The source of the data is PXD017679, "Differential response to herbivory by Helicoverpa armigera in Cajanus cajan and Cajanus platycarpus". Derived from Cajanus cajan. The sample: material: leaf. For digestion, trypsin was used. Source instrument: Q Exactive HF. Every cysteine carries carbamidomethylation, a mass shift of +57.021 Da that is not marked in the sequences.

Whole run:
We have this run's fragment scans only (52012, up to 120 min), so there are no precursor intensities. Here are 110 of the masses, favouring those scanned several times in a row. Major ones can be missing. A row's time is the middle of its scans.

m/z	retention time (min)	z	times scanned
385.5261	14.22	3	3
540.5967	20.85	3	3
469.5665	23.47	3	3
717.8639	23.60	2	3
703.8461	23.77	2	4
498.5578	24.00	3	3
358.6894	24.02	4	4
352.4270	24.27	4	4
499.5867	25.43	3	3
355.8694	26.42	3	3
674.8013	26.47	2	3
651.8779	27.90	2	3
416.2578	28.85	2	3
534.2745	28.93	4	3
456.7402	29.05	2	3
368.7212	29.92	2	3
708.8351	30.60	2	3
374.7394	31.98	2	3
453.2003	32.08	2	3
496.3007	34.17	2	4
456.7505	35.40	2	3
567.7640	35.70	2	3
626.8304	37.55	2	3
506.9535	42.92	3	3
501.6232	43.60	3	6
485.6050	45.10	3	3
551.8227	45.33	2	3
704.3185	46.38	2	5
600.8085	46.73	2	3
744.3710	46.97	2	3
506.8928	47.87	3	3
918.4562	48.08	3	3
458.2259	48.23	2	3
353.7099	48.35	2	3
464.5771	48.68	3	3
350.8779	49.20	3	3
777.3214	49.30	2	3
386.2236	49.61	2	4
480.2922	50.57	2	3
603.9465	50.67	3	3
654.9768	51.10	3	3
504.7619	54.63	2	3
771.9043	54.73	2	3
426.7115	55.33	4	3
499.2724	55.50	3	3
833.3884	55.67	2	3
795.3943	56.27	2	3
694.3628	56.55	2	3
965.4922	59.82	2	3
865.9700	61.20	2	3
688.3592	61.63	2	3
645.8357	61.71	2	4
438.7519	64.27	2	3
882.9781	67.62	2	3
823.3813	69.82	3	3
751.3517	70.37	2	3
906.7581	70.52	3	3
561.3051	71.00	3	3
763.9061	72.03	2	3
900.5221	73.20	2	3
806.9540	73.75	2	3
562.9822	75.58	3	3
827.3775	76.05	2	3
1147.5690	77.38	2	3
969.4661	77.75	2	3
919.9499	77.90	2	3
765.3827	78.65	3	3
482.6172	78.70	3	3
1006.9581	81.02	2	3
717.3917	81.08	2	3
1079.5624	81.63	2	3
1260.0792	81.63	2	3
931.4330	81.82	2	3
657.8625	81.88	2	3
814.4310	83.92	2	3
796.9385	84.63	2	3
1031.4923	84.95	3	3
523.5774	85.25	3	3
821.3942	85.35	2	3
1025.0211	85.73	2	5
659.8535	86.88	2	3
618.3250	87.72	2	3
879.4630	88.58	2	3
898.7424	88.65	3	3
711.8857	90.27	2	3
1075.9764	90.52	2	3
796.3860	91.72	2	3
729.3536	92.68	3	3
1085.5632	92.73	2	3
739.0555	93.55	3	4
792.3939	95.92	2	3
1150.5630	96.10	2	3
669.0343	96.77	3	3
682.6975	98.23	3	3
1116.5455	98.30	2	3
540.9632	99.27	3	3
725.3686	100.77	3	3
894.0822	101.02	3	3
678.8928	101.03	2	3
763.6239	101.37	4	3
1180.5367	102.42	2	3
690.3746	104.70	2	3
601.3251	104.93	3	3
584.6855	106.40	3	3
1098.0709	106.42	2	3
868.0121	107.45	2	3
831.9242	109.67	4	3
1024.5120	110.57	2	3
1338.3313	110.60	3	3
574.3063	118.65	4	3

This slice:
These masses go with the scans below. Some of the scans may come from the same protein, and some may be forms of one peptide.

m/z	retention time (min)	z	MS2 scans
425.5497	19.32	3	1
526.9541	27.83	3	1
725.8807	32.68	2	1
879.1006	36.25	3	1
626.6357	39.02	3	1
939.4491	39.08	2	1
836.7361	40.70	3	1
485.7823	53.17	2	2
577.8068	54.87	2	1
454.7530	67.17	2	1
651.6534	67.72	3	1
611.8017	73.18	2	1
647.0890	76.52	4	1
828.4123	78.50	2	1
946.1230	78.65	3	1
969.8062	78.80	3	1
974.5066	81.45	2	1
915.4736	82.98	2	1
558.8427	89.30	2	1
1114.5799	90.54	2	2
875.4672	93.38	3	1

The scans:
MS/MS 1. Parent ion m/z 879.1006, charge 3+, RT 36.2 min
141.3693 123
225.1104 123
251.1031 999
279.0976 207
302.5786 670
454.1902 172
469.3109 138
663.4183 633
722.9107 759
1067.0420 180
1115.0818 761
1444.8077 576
Matched peaks: 469.3109 y4, 663.4183 y6, 1444.8077 y14, 722.9107 y14++, 1115.0818 y22++, 279.0976 b2, 251.1031 a2
Assignment: DYQPSASEPSEPPAKETSAPPPPKK (prob. 0.60); or another sequence or form (prob. 0.40)

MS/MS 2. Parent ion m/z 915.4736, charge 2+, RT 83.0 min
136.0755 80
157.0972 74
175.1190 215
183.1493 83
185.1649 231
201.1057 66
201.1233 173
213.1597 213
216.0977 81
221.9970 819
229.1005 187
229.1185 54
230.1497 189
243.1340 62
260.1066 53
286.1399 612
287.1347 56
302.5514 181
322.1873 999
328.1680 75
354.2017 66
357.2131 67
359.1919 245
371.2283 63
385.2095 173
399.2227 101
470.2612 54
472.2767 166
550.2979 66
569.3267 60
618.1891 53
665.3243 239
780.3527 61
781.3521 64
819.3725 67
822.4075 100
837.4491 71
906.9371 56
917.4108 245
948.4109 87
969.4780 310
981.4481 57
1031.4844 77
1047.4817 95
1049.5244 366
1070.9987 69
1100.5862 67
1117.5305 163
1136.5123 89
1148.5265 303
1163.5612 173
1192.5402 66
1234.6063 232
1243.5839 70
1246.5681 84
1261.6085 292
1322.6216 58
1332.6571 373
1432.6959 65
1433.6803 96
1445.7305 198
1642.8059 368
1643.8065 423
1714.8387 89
Matched peaks: 819.3725 y7, 948.4109 y8, 1047.4817 y9, 1148.5265 y10, 1261.6085 y11, 1332.6571 y12, 1445.7305 y13, 157.0972 b2, 286.1399 b3, 385.2095 b4, 569.3267 b6, 201.1233 y2-NH3, 1243.5839 y11-H2O, 357.2131 a4, 399.2227 GEVI internal
Assignment: VGEVIAITVEDEEDIAK (prob. 0.99)

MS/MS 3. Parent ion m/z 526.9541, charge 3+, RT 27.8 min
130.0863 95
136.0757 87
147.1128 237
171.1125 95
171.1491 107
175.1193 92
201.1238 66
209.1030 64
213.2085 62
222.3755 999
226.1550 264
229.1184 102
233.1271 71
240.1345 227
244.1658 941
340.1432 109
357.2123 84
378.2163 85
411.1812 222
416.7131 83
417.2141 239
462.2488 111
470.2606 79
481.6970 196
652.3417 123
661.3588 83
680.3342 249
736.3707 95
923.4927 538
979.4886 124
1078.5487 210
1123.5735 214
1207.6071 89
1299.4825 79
Matched peaks: 147.1128 y1, 244.1658 y2, 470.2606 y4, 923.4927 y8, 462.2488 y8++, 1123.5735 y10, 661.3588 y12++, 357.2123 b3, 130.0863 y1-NH3, 226.1550 y2-H2O, 240.1345 b2-H2O, 171.1125 VA internal, 201.1238 EV-CO internal, 229.1184 EV internal, 680.3342 PAREPE internal
Assignment: KEVVAEPAREPEPK (prob. 0.99)

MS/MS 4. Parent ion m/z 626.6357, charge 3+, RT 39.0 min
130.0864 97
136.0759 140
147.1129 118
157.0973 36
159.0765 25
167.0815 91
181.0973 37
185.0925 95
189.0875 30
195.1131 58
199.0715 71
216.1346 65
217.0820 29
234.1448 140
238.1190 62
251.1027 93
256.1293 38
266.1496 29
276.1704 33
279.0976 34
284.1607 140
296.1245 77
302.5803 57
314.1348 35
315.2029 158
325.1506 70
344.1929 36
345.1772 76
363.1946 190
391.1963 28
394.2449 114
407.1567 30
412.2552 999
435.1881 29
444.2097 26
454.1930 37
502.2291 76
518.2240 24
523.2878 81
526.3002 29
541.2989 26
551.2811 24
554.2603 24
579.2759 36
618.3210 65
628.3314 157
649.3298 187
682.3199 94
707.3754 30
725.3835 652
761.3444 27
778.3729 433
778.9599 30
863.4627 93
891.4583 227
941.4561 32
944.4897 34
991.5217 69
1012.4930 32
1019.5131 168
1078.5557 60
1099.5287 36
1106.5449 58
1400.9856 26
Matched peaks: 147.1129 y1, 315.2029 y3, 412.2552 y4, 541.2989 y5, 628.3314 y6, 725.3835 y7, 363.1946 y7++, 941.4561 y9, 1012.4930 y10, 1099.5287 y11, 276.1704 b2, 391.1963 b3, 554.2603 b4, 682.3199 b5, 130.0864 y1-NH3, 394.2449 y4-H2O, 523.2878 y5-H2O, 707.3754 y7-H2O, 157.0973 PS-CO internal, 159.0765 SA internal, 167.0815 PS-H2O internal, 185.0925 PS internal, 189.0875 SE-CO internal, 195.1131 PP internal, 199.0715 SE-H2O internal, 217.0820 SE internal, 238.1190 PSA-H2O internal, 251.1027 DY-CO internal, 256.1293 PSA internal, 266.1496 PPA internal, 279.0976 DY internal, 296.1245 SEP-H2O internal, 314.1348 SEP internal, 407.1567 DYQ internal, 579.2759 PSEPPA internal, 136.0759 immonium Y
Assignment: FKDYQPSASEPSEPPAK (prob. 0.99)

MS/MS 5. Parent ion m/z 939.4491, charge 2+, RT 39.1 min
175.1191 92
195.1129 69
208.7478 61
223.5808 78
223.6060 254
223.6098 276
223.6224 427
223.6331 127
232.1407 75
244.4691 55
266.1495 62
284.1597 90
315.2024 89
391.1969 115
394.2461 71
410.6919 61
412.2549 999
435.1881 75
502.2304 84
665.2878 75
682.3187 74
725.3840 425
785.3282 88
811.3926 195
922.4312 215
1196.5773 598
The same neutral mass as scan 4, at another charge and at about the same time. The peaks in common include that scan's b3, b5, y3, y4 and y7.
Matched peaks: 315.2024 y3, 412.2549 y4, 725.3840 y7, 1196.5773 y12, 391.1969 b3, 682.3187 b5, 394.2461 y4-H2O, 665.2878 b5-NH3, 195.1129 PP internal, 266.1495 PPA internal
Assignment: FKDYQPSASEPSEPPAK (prob. 0.90)

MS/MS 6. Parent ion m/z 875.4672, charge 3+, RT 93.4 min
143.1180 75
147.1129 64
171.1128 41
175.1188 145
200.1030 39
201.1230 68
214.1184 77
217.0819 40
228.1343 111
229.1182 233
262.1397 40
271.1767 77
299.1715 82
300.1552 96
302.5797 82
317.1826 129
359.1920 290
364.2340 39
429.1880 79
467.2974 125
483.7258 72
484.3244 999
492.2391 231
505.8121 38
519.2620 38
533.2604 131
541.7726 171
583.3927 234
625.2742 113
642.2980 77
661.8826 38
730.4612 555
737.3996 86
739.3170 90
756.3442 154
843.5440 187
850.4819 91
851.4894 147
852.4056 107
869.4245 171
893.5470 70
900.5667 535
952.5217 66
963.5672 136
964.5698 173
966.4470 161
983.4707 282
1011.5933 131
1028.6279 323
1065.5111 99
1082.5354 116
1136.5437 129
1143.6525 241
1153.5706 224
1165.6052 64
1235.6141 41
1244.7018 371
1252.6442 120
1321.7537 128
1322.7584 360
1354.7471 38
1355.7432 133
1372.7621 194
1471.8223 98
Matched peaks: 484.3244 y4, 583.3927 y5, 730.4612 y6, 843.5440 y7, 900.5667 y8, 1028.6279 y9, 1143.6525 y10, 1244.7018 y11, 1372.7621 y12, 1471.8223 y13, 429.1880 b3, 642.2980 b5, 756.3442 b6, 869.4245 b7, 983.4707 b8, 492.2391 b8++, 1082.5354 b9, 541.7726 b9++, 1153.5706 b10, 1252.6442 b11, 271.1767 y2-NH3, 467.2974 y4-NH3, 1011.5933 y9-NH3, 1354.7471 y12-H2O, 1355.7432 y12-NH3, 625.2742 b5-NH3, 739.3170 b6-NH3, 852.4056 b7-NH3, 966.4470 b8-NH3, 483.7258 b8-NH3++, 1065.5111 b9-NH3, 533.2604 b9-NH3++, 1136.5437 b10-NH3, 1235.6141 b11-NH3, 143.1180 VA-CO internal, 171.1128 VA internal, 214.1184 NV internal, 217.0819 TD internal, 228.1343 NI internal, 299.1715 AVQ internal
Assignment: QYHNVNINVAVQTDQGLFVPVVR[+14.0157] (prob. 0.50); or another sequence or form (prob. 0.50)

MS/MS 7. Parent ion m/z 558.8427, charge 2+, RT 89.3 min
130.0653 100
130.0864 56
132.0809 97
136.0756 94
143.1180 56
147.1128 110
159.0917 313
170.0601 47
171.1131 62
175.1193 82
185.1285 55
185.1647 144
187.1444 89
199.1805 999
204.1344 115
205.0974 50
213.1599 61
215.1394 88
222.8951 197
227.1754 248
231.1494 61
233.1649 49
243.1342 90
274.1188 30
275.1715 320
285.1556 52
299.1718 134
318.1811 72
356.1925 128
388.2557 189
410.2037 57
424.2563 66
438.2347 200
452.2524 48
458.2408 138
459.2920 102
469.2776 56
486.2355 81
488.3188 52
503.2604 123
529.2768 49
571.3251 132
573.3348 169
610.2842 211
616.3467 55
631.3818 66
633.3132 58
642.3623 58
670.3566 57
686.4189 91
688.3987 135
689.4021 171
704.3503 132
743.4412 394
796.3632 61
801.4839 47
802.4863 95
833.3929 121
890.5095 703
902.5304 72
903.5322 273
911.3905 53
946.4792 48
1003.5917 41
Matched peaks: 147.1128 y1, 204.1344 y2, 275.1715 y3, 388.2557 y4, 459.2920 y5, 573.3348 y6, 686.4189 y7, 743.4412 y8, 890.5095 y9, 1003.5917 y10, 227.1754 b2, 130.0864 y1-NH3, 199.1805 a2, 143.1180 GL-CO internal, 171.1131 GL internal, 185.1285 AL internal, 205.0974 FG internal, 285.1556 GLN internal, 299.1718 LNA internal, 318.1811 IFG internal, 356.1925 GLNA internal
Assignment: IIFGLNALAGK (prob. 0.99)
Looks chimeric with: KILEFMDWGDYGAK (3+), giving 438.2347 y4, 610.2842 y6, 631.3818 b5, 796.3632 y7, 911.3905 y8

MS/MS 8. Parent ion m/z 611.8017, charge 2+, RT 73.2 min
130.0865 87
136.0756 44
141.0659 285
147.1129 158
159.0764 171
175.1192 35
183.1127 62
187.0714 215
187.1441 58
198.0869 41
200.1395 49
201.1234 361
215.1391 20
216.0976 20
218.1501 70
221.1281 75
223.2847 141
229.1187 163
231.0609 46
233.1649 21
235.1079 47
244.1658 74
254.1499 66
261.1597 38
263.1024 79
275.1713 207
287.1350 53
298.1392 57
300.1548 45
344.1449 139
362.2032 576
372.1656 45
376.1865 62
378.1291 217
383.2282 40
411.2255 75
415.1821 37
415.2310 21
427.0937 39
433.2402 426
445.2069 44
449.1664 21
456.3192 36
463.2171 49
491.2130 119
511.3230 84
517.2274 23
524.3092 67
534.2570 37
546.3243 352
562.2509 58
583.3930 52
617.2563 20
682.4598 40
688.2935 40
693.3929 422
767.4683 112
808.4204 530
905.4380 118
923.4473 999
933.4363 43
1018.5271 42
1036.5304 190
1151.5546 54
Matched peaks: 147.1129 y1, 218.1501 y2, 275.1713 y3, 362.2032 y4, 433.2402 y5, 546.3243 y6, 693.3929 y7, 808.4204 y8, 923.4473 y9, 1036.5304 y10, 1151.5546 y11, 187.0714 b2, 300.1548 b3, 415.1821 b4, 130.0865 y1-NH3, 200.1395 y2-H2O, 201.1234 y2-NH3, 415.2310 y5-H2O, 905.4380 y9-H2O, 1018.5271 y10-H2O, 159.0764 a2, 198.0869 ASG-H2O internal, 216.0976 ASG internal, 229.1187 DI internal, 231.0609 DD internal, 233.1649 FL-CO internal, 235.1079 DF-CO internal, 261.1597 FL internal, 263.1024 DF internal, 287.1350 ASGA internal, 344.1449 DID internal, 376.1865 DFL internal, 378.1291 DDF internal, 491.2130 IDDF internal
Assignment: ADIDDFLASGAK (prob. 0.99)

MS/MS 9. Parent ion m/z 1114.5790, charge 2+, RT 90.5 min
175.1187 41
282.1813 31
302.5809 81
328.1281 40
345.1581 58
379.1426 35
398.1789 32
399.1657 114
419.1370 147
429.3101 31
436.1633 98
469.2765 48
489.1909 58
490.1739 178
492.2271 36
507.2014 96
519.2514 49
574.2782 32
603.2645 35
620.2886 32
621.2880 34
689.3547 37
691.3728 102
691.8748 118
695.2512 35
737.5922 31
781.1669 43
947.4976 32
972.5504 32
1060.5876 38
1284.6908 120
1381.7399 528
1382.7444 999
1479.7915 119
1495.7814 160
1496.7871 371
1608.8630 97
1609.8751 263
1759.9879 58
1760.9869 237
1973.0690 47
Matched peaks: 175.1187 y1, 519.2514 y5, 689.3547 y7, 972.5504 y10, 1284.6908 y13, 1381.7399 y14, 691.3728 y14++, 1495.7814 y15, 1608.8630 y16, 436.1633 b3, 507.2014 b4, 620.2886 b5, 419.1370 b3-NH3, 489.1909 b4-H2O, 490.1739 b4-NH3, 603.2645 b5-NH3, 345.1581 CAI internal, 379.1426 FCA internal, 492.2271 FCAI internal, 691.8748 y14++ 13C
Assignment: QFCAIINPPQSGILAVGSAER (prob. 0.99)

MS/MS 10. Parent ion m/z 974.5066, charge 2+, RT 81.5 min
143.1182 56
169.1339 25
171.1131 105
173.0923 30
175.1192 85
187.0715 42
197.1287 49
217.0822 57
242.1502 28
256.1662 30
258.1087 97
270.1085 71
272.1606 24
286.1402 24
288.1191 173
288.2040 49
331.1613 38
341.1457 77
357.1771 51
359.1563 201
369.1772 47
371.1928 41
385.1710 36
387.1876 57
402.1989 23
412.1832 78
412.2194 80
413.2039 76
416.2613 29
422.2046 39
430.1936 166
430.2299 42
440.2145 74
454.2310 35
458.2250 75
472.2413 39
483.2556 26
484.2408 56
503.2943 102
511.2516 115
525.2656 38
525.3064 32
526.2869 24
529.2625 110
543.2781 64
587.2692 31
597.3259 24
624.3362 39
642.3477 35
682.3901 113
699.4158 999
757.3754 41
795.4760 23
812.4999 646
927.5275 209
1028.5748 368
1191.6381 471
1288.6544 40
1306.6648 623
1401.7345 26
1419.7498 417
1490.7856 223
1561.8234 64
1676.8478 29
Matched peaks: 175.1192 y1, 288.2040 y2, 416.2613 y3, 503.2943 y4, 699.4158 y6, 812.4999 y7, 927.5275 y8, 1028.5748 y9, 1191.6381 y10, 1306.6648 y11, 1419.7498 y12, 1490.7856 y13, 1561.8234 y14, 1676.8478 y15, 171.1131 b2, 272.1606 b3, 387.1876 b4, 458.2250 b5, 529.2625 b6, 642.3477 b7, 757.3754 b8, 682.3901 y6-NH3, 795.4760 y7-NH3, 1288.6544 y11-H2O, 1401.7345 y12-H2O, 369.1772 b4-H2O, 440.2145 b5-H2O, 511.2516 b6-H2O, 624.3362 b7-H2O, 143.1182 a2, 430.2299 a5, 169.1339 PV-CO internal, 173.0923 AT internal, 187.0715 DA internal, 197.1287 PV internal, 217.0822 TD internal, 242.1502 QI internal, 256.1662 AAL internal, 258.1087 DAA internal, 270.1085 ATD-H2O internal, 288.1191 ATD internal, 359.1563 ATDA internal, 371.1928 DAAL internal, 412.2194 PVSQ internal, 525.3064 PVSQI internal
Assignment: VATDAALDYTDIPVSQIR (prob. 0.99)

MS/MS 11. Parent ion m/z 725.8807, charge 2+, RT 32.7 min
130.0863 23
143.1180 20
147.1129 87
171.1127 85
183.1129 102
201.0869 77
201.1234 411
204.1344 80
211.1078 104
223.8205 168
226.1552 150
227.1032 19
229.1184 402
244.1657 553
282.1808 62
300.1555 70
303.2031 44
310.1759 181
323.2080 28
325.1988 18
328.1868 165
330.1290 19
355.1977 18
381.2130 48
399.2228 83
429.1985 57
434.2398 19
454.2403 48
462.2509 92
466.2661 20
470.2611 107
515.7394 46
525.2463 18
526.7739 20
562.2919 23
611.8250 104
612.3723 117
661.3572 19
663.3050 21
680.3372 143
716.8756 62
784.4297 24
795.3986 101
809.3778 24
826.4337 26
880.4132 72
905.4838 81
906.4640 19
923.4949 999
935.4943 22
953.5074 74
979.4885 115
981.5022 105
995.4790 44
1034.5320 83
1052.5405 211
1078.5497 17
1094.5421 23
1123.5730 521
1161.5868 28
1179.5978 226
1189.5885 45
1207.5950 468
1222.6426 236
Compared with scan 3, the neutral mass is about 128.09 Da lighter. The peaks in common include scan 3's y1, y2, y4, y8, y8++, y10 and y12++. Moved by the same mass: scan 3's b3 to 229.1184 (b2 here).
Matched peaks: 147.1129 y1, 244.1657 y2, 470.2611 y4, 923.4949 y8, 462.2509 y8++, 1052.5405 y9, 526.7739 y9++, 1123.5730 y10, 562.2919 y10++, 1222.6426 y11, 611.8250 y11++, 661.3572 y12++, 229.1184 b2, 328.1868 b3, 399.2228 b4, 981.5022 b9, 1078.5497 b10, 1207.5950 b11, 130.0863 y1-NH3, 226.1552 y2-H2O, 355.1977 y3-H2O, 905.4838 y8-H2O, 906.4640 y8-NH3, 1034.5320 y9-H2O, 211.1078 b2-H2O, 310.1759 b3-H2O, 381.2130 b4-H2O, 1189.5885 b11-H2O, 201.1234 a2, 953.5074 a9, 1179.5978 a11, 716.8756 prec-H2O++, 143.1180 VA-CO internal, 171.1127 VA internal, 201.0869 AE internal, 227.1032 EP internal, 300.1555 VAE internal, 325.1988 PAR internal, 454.2403 EPAR internal, 680.3372 PAREPE internal
Assignment: EVVAEPAREPEPK (prob. 0.99)

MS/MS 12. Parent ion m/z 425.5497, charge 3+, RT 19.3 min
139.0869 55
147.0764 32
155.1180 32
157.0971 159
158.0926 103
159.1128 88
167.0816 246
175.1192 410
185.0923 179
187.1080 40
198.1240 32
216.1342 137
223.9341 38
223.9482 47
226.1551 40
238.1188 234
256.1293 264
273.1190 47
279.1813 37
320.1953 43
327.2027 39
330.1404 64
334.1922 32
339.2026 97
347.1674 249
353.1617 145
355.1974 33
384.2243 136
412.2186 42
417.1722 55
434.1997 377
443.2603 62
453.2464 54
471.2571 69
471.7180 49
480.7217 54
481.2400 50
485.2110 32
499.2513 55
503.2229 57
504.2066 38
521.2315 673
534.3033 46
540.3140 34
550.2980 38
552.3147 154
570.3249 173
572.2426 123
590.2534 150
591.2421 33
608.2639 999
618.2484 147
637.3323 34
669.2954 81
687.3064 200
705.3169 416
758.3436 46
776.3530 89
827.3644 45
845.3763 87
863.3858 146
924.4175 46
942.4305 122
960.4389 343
Matched peaks: 175.1192 y1, 347.1674 y3, 434.1997 y4, 521.2315 y5, 608.2639 y6, 705.3169 y7, 353.1617 y7++, 776.3530 y8, 863.3858 y9, 960.4389 y10, 480.7217 y10++, 187.1080 b2, 570.3249 b6, 334.1922 b7++, 158.0926 y1-NH3, 273.1190 y2-NH3, 330.1404 y3-NH3, 417.1722 y4-NH3, 503.2229 y5-H2O, 504.2066 y5-NH3, 590.2534 y6-H2O, 591.2421 y6-NH3, 687.3064 y7-H2O, 758.3436 y8-H2O, 845.3763 y9-H2O, 942.4305 y10-H2O, 471.7180 y10-H2O++, 552.3147 b6-H2O, 412.2186 b9-H2O++, 159.1128 a2, 157.0971 PS-CO internal, 167.0816 PS-H2O internal, 185.0923 PS internal, 198.1240 SK-H2O internal, 216.1342 SK internal, 226.1551 KP internal, 238.1188 PSA-H2O internal, 256.1293 PSA internal, 384.2243 KPSA internal
Assignment: VSKPSAPSSSGDR (prob. 0.99)

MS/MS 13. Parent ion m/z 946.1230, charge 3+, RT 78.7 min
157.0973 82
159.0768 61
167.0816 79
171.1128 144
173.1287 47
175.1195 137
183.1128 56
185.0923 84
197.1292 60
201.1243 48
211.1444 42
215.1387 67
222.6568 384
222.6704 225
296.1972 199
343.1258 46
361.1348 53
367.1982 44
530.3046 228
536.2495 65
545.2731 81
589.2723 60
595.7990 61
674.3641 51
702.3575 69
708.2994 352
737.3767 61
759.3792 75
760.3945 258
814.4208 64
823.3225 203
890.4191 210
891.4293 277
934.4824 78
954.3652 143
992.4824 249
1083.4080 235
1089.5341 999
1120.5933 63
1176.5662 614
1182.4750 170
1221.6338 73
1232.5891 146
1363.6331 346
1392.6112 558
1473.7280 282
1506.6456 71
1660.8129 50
Matched peaks: 175.1195 y1, 530.3046 y5, 760.3945 y7, 891.4293 y8, 992.4824 y9, 1089.5341 y10, 545.2731 y10++, 1176.5662 y11, 1473.7280 y14, 737.3767 y14++, 159.0768 b2, 361.1348 b4, 1232.5891 b12, 1363.6331 b13, 1660.8129 b16, 343.1258 b4-H2O, 157.0973 PS-CO internal, 167.0816 PS-H2O internal, 171.1128 IG internal, 173.1287 SL-CO internal, 183.1128 SL-H2O internal, 185.0923 PS internal, 201.1243 SL internal, 211.1444 LP internal, 589.2723 PPHQE internal, 702.3575 PPHQEI internal
Assignment: SASDLPPHQEIGMPSLSPTMTEGNIAR (prob. 0.90)

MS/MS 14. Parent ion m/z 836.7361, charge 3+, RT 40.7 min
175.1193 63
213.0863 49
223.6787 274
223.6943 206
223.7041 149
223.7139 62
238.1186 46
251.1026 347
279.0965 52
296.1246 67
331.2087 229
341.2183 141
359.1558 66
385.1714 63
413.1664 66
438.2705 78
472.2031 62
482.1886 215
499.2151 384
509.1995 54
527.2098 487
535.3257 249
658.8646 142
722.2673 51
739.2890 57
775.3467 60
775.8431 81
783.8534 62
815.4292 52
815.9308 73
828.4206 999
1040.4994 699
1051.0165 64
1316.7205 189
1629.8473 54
Matched peaks: 341.2183 y3, 438.2705 y4, 535.3257 y5, 1316.7205 y13, 658.8646 y13++, 1629.8473 y16, 815.4292 y16++, 1051.0165 y21++, 279.0965 b2, 783.8534 b15-H2O++, 251.1026 a2, 385.1714 ASEP internal, 472.2031 PSASE internal, 815.9308 y16++ 13C
Assignment: DYQPSASEPSEPPAKETSAPPPPK as its M+1 isotope (prob. 0.90)

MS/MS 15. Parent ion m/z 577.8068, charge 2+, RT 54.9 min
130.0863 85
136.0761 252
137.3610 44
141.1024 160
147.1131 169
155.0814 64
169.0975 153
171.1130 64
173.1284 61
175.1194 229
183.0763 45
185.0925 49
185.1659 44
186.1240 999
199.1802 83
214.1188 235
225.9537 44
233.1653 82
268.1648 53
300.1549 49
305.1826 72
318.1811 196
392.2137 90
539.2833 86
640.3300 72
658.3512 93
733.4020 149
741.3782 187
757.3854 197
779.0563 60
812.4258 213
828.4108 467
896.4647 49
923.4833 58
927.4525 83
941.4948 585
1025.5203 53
Matched peaks: 147.1131 y1, 305.1826 y3, 392.2137 y4, 539.2833 y5, 640.3300 y6, 741.3782 y7, 828.4108 y8, 941.4948 y9, 214.1188 b2, 130.0863 y1-NH3, 923.4833 y9-H2O, 186.1240 a2
Assignment: NVLSTTFSGTK (prob. 0.99)

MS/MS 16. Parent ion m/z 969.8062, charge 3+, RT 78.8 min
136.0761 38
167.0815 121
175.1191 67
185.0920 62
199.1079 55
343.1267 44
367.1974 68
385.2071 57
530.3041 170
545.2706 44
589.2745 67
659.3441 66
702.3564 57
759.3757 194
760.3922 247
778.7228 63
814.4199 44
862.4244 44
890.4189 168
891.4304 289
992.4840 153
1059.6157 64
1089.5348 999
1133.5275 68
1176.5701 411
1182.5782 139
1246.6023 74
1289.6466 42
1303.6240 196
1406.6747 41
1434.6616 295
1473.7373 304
Against scan 13, the neutral mass is about 71.05 Da heavier. Recurring here: that scan's y5, y7, y8, y9, y10, y10++, y11 and y14. Shifted by that mass: that scan's b12 to 1303.6240 (b13 here), b13 to 1434.6616 (b14 here).
Matched peaks: 175.1191 y1, 530.3041 y5, 659.3441 y6, 760.3922 y7, 891.4304 y8, 992.4840 y9, 1089.5348 y10, 545.2706 y10++, 1176.5701 y11, 1289.6466 y12, 1473.7373 y14, 1133.5275 b11, 1246.6023 b12, 1303.6240 b13, 1434.6616 b14, 1406.6747 a14, 167.0815 PS-H2O internal, 185.0920 PS internal, 199.1079 PT internal, 385.2071 PSLS internal, 589.2745 PPHQE internal, 702.3564 PPHQEI internal
Assignment: ASASDLPPHQEIGMPSLSPTMTEGNIAR (prob. 0.90)

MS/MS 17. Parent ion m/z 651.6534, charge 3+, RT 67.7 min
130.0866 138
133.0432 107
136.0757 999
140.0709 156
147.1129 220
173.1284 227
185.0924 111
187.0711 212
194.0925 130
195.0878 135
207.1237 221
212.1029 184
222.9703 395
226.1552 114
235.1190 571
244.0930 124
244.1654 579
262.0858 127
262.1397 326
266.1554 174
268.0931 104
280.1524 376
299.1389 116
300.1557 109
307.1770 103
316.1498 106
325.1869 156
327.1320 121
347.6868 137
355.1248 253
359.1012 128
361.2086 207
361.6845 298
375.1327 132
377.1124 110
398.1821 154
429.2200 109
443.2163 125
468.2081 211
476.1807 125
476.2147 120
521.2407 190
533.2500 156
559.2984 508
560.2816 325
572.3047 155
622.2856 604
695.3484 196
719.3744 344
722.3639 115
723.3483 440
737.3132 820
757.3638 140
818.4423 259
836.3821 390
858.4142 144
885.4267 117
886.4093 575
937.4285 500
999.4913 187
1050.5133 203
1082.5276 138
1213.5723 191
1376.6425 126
Matched peaks: 147.1129 y1, 262.1397 y2, 361.2086 y3, 521.2407 y4, 622.2856 y5, 737.3132 y6, 836.3821 y7, 937.4285 y8, 1050.5133 y9, 1213.5723 y10, 1376.6425 y11, 130.0866 y1-NH3, 212.1029 b2-H2O, 325.1869 b3-H2O, 560.2816 b5-NH3, 280.1524 b5-H2O++, 722.3639 b6-H2O, 723.3483 b6-NH3, 361.6845 b6-H2O++, 885.4267 b7-H2O, 886.4093 b7-NH3, 443.2163 b7-H2O++, 999.4913 b8-NH3, 207.1237 PH-CO internal, 235.1190 PH internal, 262.0858 TC internal, 299.1389 YY-CO internal, 316.1498 TVD internal, 327.1320 YY internal, 359.1012 DTC-H2O internal, 375.1327 CVD internal, 377.1124 DTC internal, 398.1821 PHY internal, 476.1807 VDTC internal, 133.0432 immonium C(cam), 136.0757 immonium Y
Assignment: QTIPHYYLTVDTCVDK (prob. 0.99)
Looks chimeric with: EGGELVFGGVDPK (2+), giving 187.0711 b2, 244.0930 b3, 244.1654 y2, 572.3047 y6, 719.3744 y7, 818.4423 y8

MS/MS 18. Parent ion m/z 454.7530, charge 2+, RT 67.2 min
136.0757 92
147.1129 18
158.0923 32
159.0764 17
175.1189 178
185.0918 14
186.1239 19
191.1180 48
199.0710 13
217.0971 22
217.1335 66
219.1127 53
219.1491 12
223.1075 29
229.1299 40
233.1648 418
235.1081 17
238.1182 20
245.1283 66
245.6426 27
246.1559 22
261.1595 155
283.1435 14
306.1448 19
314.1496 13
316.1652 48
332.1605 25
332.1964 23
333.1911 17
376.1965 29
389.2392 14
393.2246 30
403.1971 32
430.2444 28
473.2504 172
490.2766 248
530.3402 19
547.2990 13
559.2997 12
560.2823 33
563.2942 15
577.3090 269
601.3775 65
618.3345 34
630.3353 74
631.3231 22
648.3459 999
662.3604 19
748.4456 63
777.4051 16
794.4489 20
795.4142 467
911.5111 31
Matched peaks: 175.1189 y1, 246.1559 y2, 393.2246 y3, 490.2766 y4, 245.6426 y4++, 577.3090 y5, 648.3459 y6, 795.4142 y7, 261.1595 b2, 332.1964 b3, 158.0923 y1-NH3, 229.1299 y2-NH3, 376.1965 y3-NH3, 473.2504 y4-NH3, 559.2997 y5-H2O, 560.2823 y5-NH3, 630.3353 y6-H2O, 631.3231 y6-NH3, 316.1652 y6-NH3++, 777.4051 y7-H2O, 233.1648 a2, 159.0764 AS internal, 185.0918 SP internal, 191.1180 FA-CO internal, 217.1335 PF-CO internal, 219.1127 FA internal, 245.1283 PF internal, 306.1448 FAS internal, 314.1496 SPF-H2O internal, 332.1605 SPF internal, 403.1971 FASP internal
Assignment: IFASPFAR (prob. 0.99)

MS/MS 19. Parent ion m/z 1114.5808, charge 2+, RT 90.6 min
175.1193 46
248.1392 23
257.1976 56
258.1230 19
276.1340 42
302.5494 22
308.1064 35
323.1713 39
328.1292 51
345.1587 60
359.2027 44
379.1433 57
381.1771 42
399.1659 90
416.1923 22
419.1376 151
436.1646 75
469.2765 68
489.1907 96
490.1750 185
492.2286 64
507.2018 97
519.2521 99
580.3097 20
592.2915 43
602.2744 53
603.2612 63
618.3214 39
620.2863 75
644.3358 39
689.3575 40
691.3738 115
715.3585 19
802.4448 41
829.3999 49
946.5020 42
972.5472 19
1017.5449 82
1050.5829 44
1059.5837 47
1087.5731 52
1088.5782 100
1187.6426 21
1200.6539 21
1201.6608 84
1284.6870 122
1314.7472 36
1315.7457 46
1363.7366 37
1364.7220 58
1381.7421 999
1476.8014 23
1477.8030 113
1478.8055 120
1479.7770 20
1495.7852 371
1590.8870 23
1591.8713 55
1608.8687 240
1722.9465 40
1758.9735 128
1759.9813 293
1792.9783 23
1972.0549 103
Same precursor as scan 9 and at about the same time. Recurring here: scan 9's y5, y7, y10, y13, y14, y14++, y15 and y16.
Matched peaks: 175.1193 y1, 519.2521 y5, 618.3214 y6, 689.3575 y7, 802.4448 y8, 972.5472 y10, 1059.5837 y11, 1187.6426 y12, 1284.6870 y13, 1381.7421 y14, 691.3738 y14++, 1495.7852 y15, 1608.8687 y16, 1792.9783 y18, 276.1340 b2, 436.1646 b3, 507.2018 b4, 620.2863 b5, 1363.7366 y14-H2O, 1364.7220 y14-NH3, 258.1230 b2-H2O, 419.1376 b3-NH3, 489.1907 b4-H2O, 490.1750 b4-NH3, 602.2744 b5-H2O, 603.2612 b5-NH3, 715.3585 b6-H2O, 829.3999 b7-H2O, 248.1392 a2, 592.2915 a5, 308.1064 FC internal, 323.1713 PPQ internal, 345.1587 CAI internal, 379.1433 FCA internal, 492.2286 FCAI internal, 580.3097 PPQSGI internal
Assignment: QFCAIINPPQSGILAVGSAER (prob. 0.99)
Looks chimeric with: KKPDPAIYLLAASTLGVEPSR (2+), giving 257.1976 b2, 359.2027 y3, 469.2765 b4, 644.3358 y6, 1087.5731 y11, 1200.6539 y12, 1476.8014 y14

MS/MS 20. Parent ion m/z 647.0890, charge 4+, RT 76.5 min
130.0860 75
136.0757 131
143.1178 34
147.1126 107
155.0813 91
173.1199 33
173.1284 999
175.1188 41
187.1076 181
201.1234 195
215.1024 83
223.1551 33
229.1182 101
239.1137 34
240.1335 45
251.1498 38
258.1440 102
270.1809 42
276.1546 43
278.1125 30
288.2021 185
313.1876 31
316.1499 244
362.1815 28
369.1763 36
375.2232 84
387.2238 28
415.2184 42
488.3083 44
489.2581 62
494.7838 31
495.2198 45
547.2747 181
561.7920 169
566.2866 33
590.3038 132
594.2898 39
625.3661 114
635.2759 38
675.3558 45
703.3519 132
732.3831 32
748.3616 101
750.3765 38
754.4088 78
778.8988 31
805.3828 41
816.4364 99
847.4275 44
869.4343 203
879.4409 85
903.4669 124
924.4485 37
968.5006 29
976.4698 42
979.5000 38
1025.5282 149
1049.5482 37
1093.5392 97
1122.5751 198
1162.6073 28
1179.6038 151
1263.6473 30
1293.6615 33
Matched peaks: none
Assignment: no peptide assigned

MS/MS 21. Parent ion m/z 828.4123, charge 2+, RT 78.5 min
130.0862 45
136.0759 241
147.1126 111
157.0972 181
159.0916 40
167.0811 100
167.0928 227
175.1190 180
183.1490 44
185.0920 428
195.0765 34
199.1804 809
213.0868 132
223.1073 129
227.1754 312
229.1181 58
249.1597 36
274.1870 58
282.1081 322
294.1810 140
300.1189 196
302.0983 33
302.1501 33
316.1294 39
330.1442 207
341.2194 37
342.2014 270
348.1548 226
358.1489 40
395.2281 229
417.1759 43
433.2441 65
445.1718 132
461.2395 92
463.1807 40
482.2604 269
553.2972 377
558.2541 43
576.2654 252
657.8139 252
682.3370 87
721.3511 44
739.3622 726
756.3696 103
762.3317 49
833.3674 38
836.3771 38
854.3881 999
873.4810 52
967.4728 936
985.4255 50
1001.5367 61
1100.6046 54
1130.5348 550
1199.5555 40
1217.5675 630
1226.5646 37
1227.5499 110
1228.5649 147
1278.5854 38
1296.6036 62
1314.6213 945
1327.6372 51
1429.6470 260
Matched peaks: 147.1126 y1, 294.1810 y2, 395.2281 y3, 482.2604 y4, 553.2972 y5, 682.3370 y6, 739.3622 y7, 854.3881 y8, 967.4728 y9, 1130.5348 y10, 1217.5675 y11, 1314.6213 y12, 657.8139 y12++, 1429.6470 y13, 227.1754 b2, 342.2014 b3, 130.0862 y1-NH3, 721.3511 y7-H2O, 836.3771 y8-H2O, 1199.5555 y11-H2O, 1296.6036 y12-H2O, 199.1804 a2, 157.0972 PS-CO internal, 167.0811 PS-H2O internal, 185.0920 PS internal, 213.0868 DP internal, 229.1181 LD internal, 282.1081 DPS-H2O internal, 300.1189 DPS internal, 302.0983 DGE internal, 330.1442 PSY-H2O internal, 348.1548 PSY internal, 461.2395 PSYL internal, 463.1807 DPSY internal, 576.2654 PSYLD internal, 136.0759 immonium Y
Assignment: ILDPSYLDGEASTFK (prob. 0.99)

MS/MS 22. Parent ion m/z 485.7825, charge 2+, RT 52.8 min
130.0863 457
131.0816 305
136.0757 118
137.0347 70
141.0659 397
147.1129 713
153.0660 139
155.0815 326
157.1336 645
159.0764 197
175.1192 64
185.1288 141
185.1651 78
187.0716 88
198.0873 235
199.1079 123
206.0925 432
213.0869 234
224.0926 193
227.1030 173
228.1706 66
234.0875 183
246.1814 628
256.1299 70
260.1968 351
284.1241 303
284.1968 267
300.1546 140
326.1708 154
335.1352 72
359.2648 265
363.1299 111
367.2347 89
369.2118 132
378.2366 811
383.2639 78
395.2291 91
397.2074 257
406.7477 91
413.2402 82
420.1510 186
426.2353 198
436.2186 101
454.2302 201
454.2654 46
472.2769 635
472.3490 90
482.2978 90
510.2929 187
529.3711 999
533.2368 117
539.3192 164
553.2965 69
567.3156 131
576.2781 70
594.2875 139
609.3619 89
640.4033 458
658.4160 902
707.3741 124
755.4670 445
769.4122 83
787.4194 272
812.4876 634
Matched peaks: 147.1129 y1, 246.1814 y2, 359.2648 y3, 472.3490 y4, 529.3711 y5, 658.4160 y6, 755.4670 y7, 378.2366 y7++, 812.4876 y8, 406.7477 y8++, 159.0764 b2, 130.0863 y1-NH3, 228.1706 y2-H2O, 640.4033 y6-H2O, 141.0659 b2-H2O, 198.0873 b3-H2O, 594.2875 b7-H2O, 707.3741 b8-H2O, 131.0816 a2, 155.0815 GP internal, 187.0716 EG internal, 199.1079 PE-CO internal, 227.1030 PE internal, 256.1299 TGP internal, 284.1241 GPE internal, 284.1968 GLI internal, 300.1546 EGL internal, 383.2639 GLIV internal, 397.2074 PEGL internal, 413.2402 EGLI internal, 510.2929 PEGLI internal, 609.3619 PEGLIV internal
Assignment: GTGPEGLIVK (prob. 0.99)

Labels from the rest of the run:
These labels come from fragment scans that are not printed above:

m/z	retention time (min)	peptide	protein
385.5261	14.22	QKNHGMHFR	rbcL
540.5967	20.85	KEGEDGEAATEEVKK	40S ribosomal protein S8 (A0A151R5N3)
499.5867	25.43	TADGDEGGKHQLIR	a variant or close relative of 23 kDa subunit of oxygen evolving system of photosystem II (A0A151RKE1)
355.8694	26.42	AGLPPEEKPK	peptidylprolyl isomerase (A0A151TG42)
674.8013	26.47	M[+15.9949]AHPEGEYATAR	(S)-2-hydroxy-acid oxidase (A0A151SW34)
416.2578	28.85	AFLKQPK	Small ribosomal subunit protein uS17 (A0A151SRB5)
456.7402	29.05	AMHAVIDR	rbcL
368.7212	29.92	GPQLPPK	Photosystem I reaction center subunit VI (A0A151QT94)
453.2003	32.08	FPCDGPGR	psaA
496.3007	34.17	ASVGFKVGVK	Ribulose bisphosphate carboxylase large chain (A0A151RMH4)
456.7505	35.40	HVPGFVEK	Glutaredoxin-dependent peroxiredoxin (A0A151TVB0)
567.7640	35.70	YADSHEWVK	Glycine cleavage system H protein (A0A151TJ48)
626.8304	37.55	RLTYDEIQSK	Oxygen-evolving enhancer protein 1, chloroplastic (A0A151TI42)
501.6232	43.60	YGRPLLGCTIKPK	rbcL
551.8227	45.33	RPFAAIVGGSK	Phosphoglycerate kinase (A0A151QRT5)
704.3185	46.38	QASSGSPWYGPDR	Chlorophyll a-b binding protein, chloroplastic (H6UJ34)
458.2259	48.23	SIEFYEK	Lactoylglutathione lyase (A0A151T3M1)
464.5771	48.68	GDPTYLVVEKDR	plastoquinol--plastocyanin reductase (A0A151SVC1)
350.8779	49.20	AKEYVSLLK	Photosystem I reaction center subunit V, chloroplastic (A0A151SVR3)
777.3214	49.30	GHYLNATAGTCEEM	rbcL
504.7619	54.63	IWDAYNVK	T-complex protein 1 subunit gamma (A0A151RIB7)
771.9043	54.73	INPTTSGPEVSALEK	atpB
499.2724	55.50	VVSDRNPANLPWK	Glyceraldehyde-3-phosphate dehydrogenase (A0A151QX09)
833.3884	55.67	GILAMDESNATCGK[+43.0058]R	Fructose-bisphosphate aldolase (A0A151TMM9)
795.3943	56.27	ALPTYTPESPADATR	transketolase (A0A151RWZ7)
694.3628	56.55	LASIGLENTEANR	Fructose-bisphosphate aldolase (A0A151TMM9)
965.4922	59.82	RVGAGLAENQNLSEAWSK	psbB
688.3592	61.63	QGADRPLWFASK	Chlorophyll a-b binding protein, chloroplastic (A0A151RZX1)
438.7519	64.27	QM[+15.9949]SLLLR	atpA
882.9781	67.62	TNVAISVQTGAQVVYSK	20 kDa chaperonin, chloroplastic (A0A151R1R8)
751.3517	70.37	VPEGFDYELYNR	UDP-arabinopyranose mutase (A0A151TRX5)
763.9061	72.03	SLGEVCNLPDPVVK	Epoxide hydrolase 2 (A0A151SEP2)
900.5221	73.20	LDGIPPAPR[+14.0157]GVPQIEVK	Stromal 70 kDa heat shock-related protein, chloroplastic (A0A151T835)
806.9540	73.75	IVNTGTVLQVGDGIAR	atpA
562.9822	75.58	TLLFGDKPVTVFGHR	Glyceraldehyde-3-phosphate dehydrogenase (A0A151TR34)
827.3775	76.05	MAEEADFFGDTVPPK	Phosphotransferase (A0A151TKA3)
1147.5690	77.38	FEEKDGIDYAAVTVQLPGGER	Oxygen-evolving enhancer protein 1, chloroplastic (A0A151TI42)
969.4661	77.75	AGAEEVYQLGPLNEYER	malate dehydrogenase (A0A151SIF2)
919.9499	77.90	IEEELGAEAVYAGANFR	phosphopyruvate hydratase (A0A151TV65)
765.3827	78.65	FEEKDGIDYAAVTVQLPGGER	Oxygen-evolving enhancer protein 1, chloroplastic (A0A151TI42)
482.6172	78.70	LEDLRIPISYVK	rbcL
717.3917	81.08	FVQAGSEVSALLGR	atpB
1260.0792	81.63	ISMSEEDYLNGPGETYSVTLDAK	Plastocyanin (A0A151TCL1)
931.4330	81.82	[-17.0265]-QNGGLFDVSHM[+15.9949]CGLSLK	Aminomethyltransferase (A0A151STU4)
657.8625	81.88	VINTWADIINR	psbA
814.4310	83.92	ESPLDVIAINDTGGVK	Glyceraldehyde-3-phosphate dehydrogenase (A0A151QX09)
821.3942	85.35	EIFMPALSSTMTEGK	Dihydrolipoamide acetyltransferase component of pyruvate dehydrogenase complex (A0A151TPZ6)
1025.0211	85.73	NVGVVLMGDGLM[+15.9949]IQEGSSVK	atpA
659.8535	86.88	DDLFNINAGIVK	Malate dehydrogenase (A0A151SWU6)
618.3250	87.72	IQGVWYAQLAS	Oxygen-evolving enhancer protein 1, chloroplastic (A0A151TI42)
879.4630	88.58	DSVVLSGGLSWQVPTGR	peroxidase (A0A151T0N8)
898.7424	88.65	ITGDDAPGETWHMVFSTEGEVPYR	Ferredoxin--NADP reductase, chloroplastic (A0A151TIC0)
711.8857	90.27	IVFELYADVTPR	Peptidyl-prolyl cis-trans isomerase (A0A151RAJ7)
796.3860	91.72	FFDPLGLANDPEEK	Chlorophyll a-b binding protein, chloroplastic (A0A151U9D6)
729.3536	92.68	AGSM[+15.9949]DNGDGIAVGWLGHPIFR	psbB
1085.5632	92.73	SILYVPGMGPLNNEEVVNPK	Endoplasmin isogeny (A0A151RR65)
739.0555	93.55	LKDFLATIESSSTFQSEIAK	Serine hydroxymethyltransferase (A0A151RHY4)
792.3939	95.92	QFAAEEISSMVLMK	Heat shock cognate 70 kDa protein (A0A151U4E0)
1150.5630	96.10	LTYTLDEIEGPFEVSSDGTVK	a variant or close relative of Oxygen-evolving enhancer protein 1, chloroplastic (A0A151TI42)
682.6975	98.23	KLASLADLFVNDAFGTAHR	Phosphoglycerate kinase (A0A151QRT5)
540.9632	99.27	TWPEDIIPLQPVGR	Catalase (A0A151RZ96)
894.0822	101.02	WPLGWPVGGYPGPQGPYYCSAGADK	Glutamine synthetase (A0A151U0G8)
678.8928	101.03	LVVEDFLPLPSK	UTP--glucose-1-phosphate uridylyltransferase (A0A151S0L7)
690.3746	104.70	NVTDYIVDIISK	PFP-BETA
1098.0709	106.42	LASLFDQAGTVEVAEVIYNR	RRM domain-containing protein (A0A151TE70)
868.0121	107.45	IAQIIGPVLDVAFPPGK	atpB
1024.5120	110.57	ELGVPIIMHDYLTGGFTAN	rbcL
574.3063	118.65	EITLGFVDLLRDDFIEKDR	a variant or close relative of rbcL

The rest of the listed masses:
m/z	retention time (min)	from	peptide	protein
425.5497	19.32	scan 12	VSKPSAPSSSGDR	Acetyltransferase component of pyruvate dehydrogenase complex (A0A151T9E3)
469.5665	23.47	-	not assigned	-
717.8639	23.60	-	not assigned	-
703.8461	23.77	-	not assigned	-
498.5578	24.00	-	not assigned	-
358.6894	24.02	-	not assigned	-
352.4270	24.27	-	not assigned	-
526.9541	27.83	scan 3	KEVVAEPAREPEPK	Acetyltransferase component of pyruvate dehydrogenase complex (A0A151T9E3)
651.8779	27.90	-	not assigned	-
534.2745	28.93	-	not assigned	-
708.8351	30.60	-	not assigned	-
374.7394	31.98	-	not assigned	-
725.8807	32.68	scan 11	EVVAEPAREPEPK	Acetyltransferase component of pyruvate dehydrogenase complex (A0A151T9E3)
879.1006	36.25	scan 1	DYQPSASEPSEPPAKETSAPPPPKK (uncertain)	Acetyltransferase component of pyruvate dehydrogenase complex (A0A151T9E3), if the peptide is right
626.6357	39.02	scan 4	FKDYQPSASEPSEPPAK	Acetyltransferase component of pyruvate dehydrogenase complex (A0A151T9E3)
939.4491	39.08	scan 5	FKDYQPSASEPSEPPAK	Acetyltransferase component of pyruvate dehydrogenase complex (A0A151T9E3)
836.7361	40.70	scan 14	DYQPSASEPSEPPAKETSAPPPPK as its M+1 isotope	Acetyltransferase component of pyruvate dehydrogenase complex (A0A151T9E3)
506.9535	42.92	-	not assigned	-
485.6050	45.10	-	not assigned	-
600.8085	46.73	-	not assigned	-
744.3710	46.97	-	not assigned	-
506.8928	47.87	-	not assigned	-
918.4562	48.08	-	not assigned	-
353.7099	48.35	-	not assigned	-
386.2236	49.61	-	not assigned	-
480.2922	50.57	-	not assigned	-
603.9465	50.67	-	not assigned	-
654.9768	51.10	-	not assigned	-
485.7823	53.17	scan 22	GTGPEGLIVK	Acetyltransferase component of pyruvate dehydrogenase complex (A0A151T9E3)
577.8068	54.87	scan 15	NVLSTTFSGTK	Heparanase-like protein 3 (A0A151QWN4)
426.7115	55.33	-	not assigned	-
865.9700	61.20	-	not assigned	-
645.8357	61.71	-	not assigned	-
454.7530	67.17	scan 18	IFASPFAR	Acetyltransferase component of pyruvate dehydrogenase complex (A0A151T9E3)
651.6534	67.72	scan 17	QTIPHYYLTVDTCVDK	Acetyltransferase component of pyruvate dehydrogenase complex (A0A151T9E3)
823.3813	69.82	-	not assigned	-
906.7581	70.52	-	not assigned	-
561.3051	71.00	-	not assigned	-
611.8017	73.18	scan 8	ADIDDFLASGAK	Acetyltransferase component of pyruvate dehydrogenase complex (A0A151T9E3)
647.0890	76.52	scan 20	not assigned	-
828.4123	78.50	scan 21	ILDPSYLDGEASTFK	Heparanase-like protein 3 (A0A151QWN4)
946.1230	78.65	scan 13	SASDLPPHQEIGMPSLSPTMTEGNIAR	Acetyltransferase component of pyruvate dehydrogenase complex (A0A151T9E3)
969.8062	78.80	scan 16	ASASDLPPHQEIGMPSLSPTMTEGNIAR	Acetyltransferase component of pyruvate dehydrogenase complex (A0A151T9E3)
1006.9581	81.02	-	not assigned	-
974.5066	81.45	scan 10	VATDAALDYTDIPVSQIR	Acetyltransferase component of pyruvate dehydrogenase complex (A0A151T9E3)
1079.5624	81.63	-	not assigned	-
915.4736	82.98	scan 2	VGEVIAITVEDEEDIAK	Acetyltransferase component of pyruvate dehydrogenase complex (A0A151T9E3)
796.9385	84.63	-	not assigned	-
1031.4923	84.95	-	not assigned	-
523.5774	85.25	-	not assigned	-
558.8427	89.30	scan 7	IIFGLNALAGK	Heparanase-like protein 3 (A0A151QWN4)
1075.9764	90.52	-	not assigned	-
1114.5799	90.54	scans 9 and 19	QFCAIINPPQSGILAVGSAER	Acetyltransferase component of pyruvate dehydrogenase complex (A0A151T9E3)
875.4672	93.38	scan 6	QYHNVNINVAVQTDQGLFVPVVR[+14.0157] (uncertain)	Acetyltransferase component of pyruvate dehydrogenase complex (A0A151T9E3), if the peptide is right
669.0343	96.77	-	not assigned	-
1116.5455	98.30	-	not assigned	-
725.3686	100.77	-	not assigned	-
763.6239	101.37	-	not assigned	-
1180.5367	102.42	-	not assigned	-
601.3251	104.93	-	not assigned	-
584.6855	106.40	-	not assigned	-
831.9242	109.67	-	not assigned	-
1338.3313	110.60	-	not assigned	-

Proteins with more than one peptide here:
- Scans 2, 3, 4, 5, 8, 9, 10, 11, 12, 13, 14, 16, 17, 18, 19 and 22: 14 peptides of Acetyltransferase component of pyruvate dehydrogenase complex (KK1_018225, A0A151T9E3). These scans cover residues 99-126, 175-252, 267-288, 298-315, 327-342 and 464-484 of its 536 residues. Scans 1 and 6 may belong here too.
- Scans 7, 15 and 21: 3 peptides of Heparanase-like protein 3 (KK1_044414, A0A151QWN4). These scans cover residues 160-170, 292-306 and 399-409 of its 539 residues.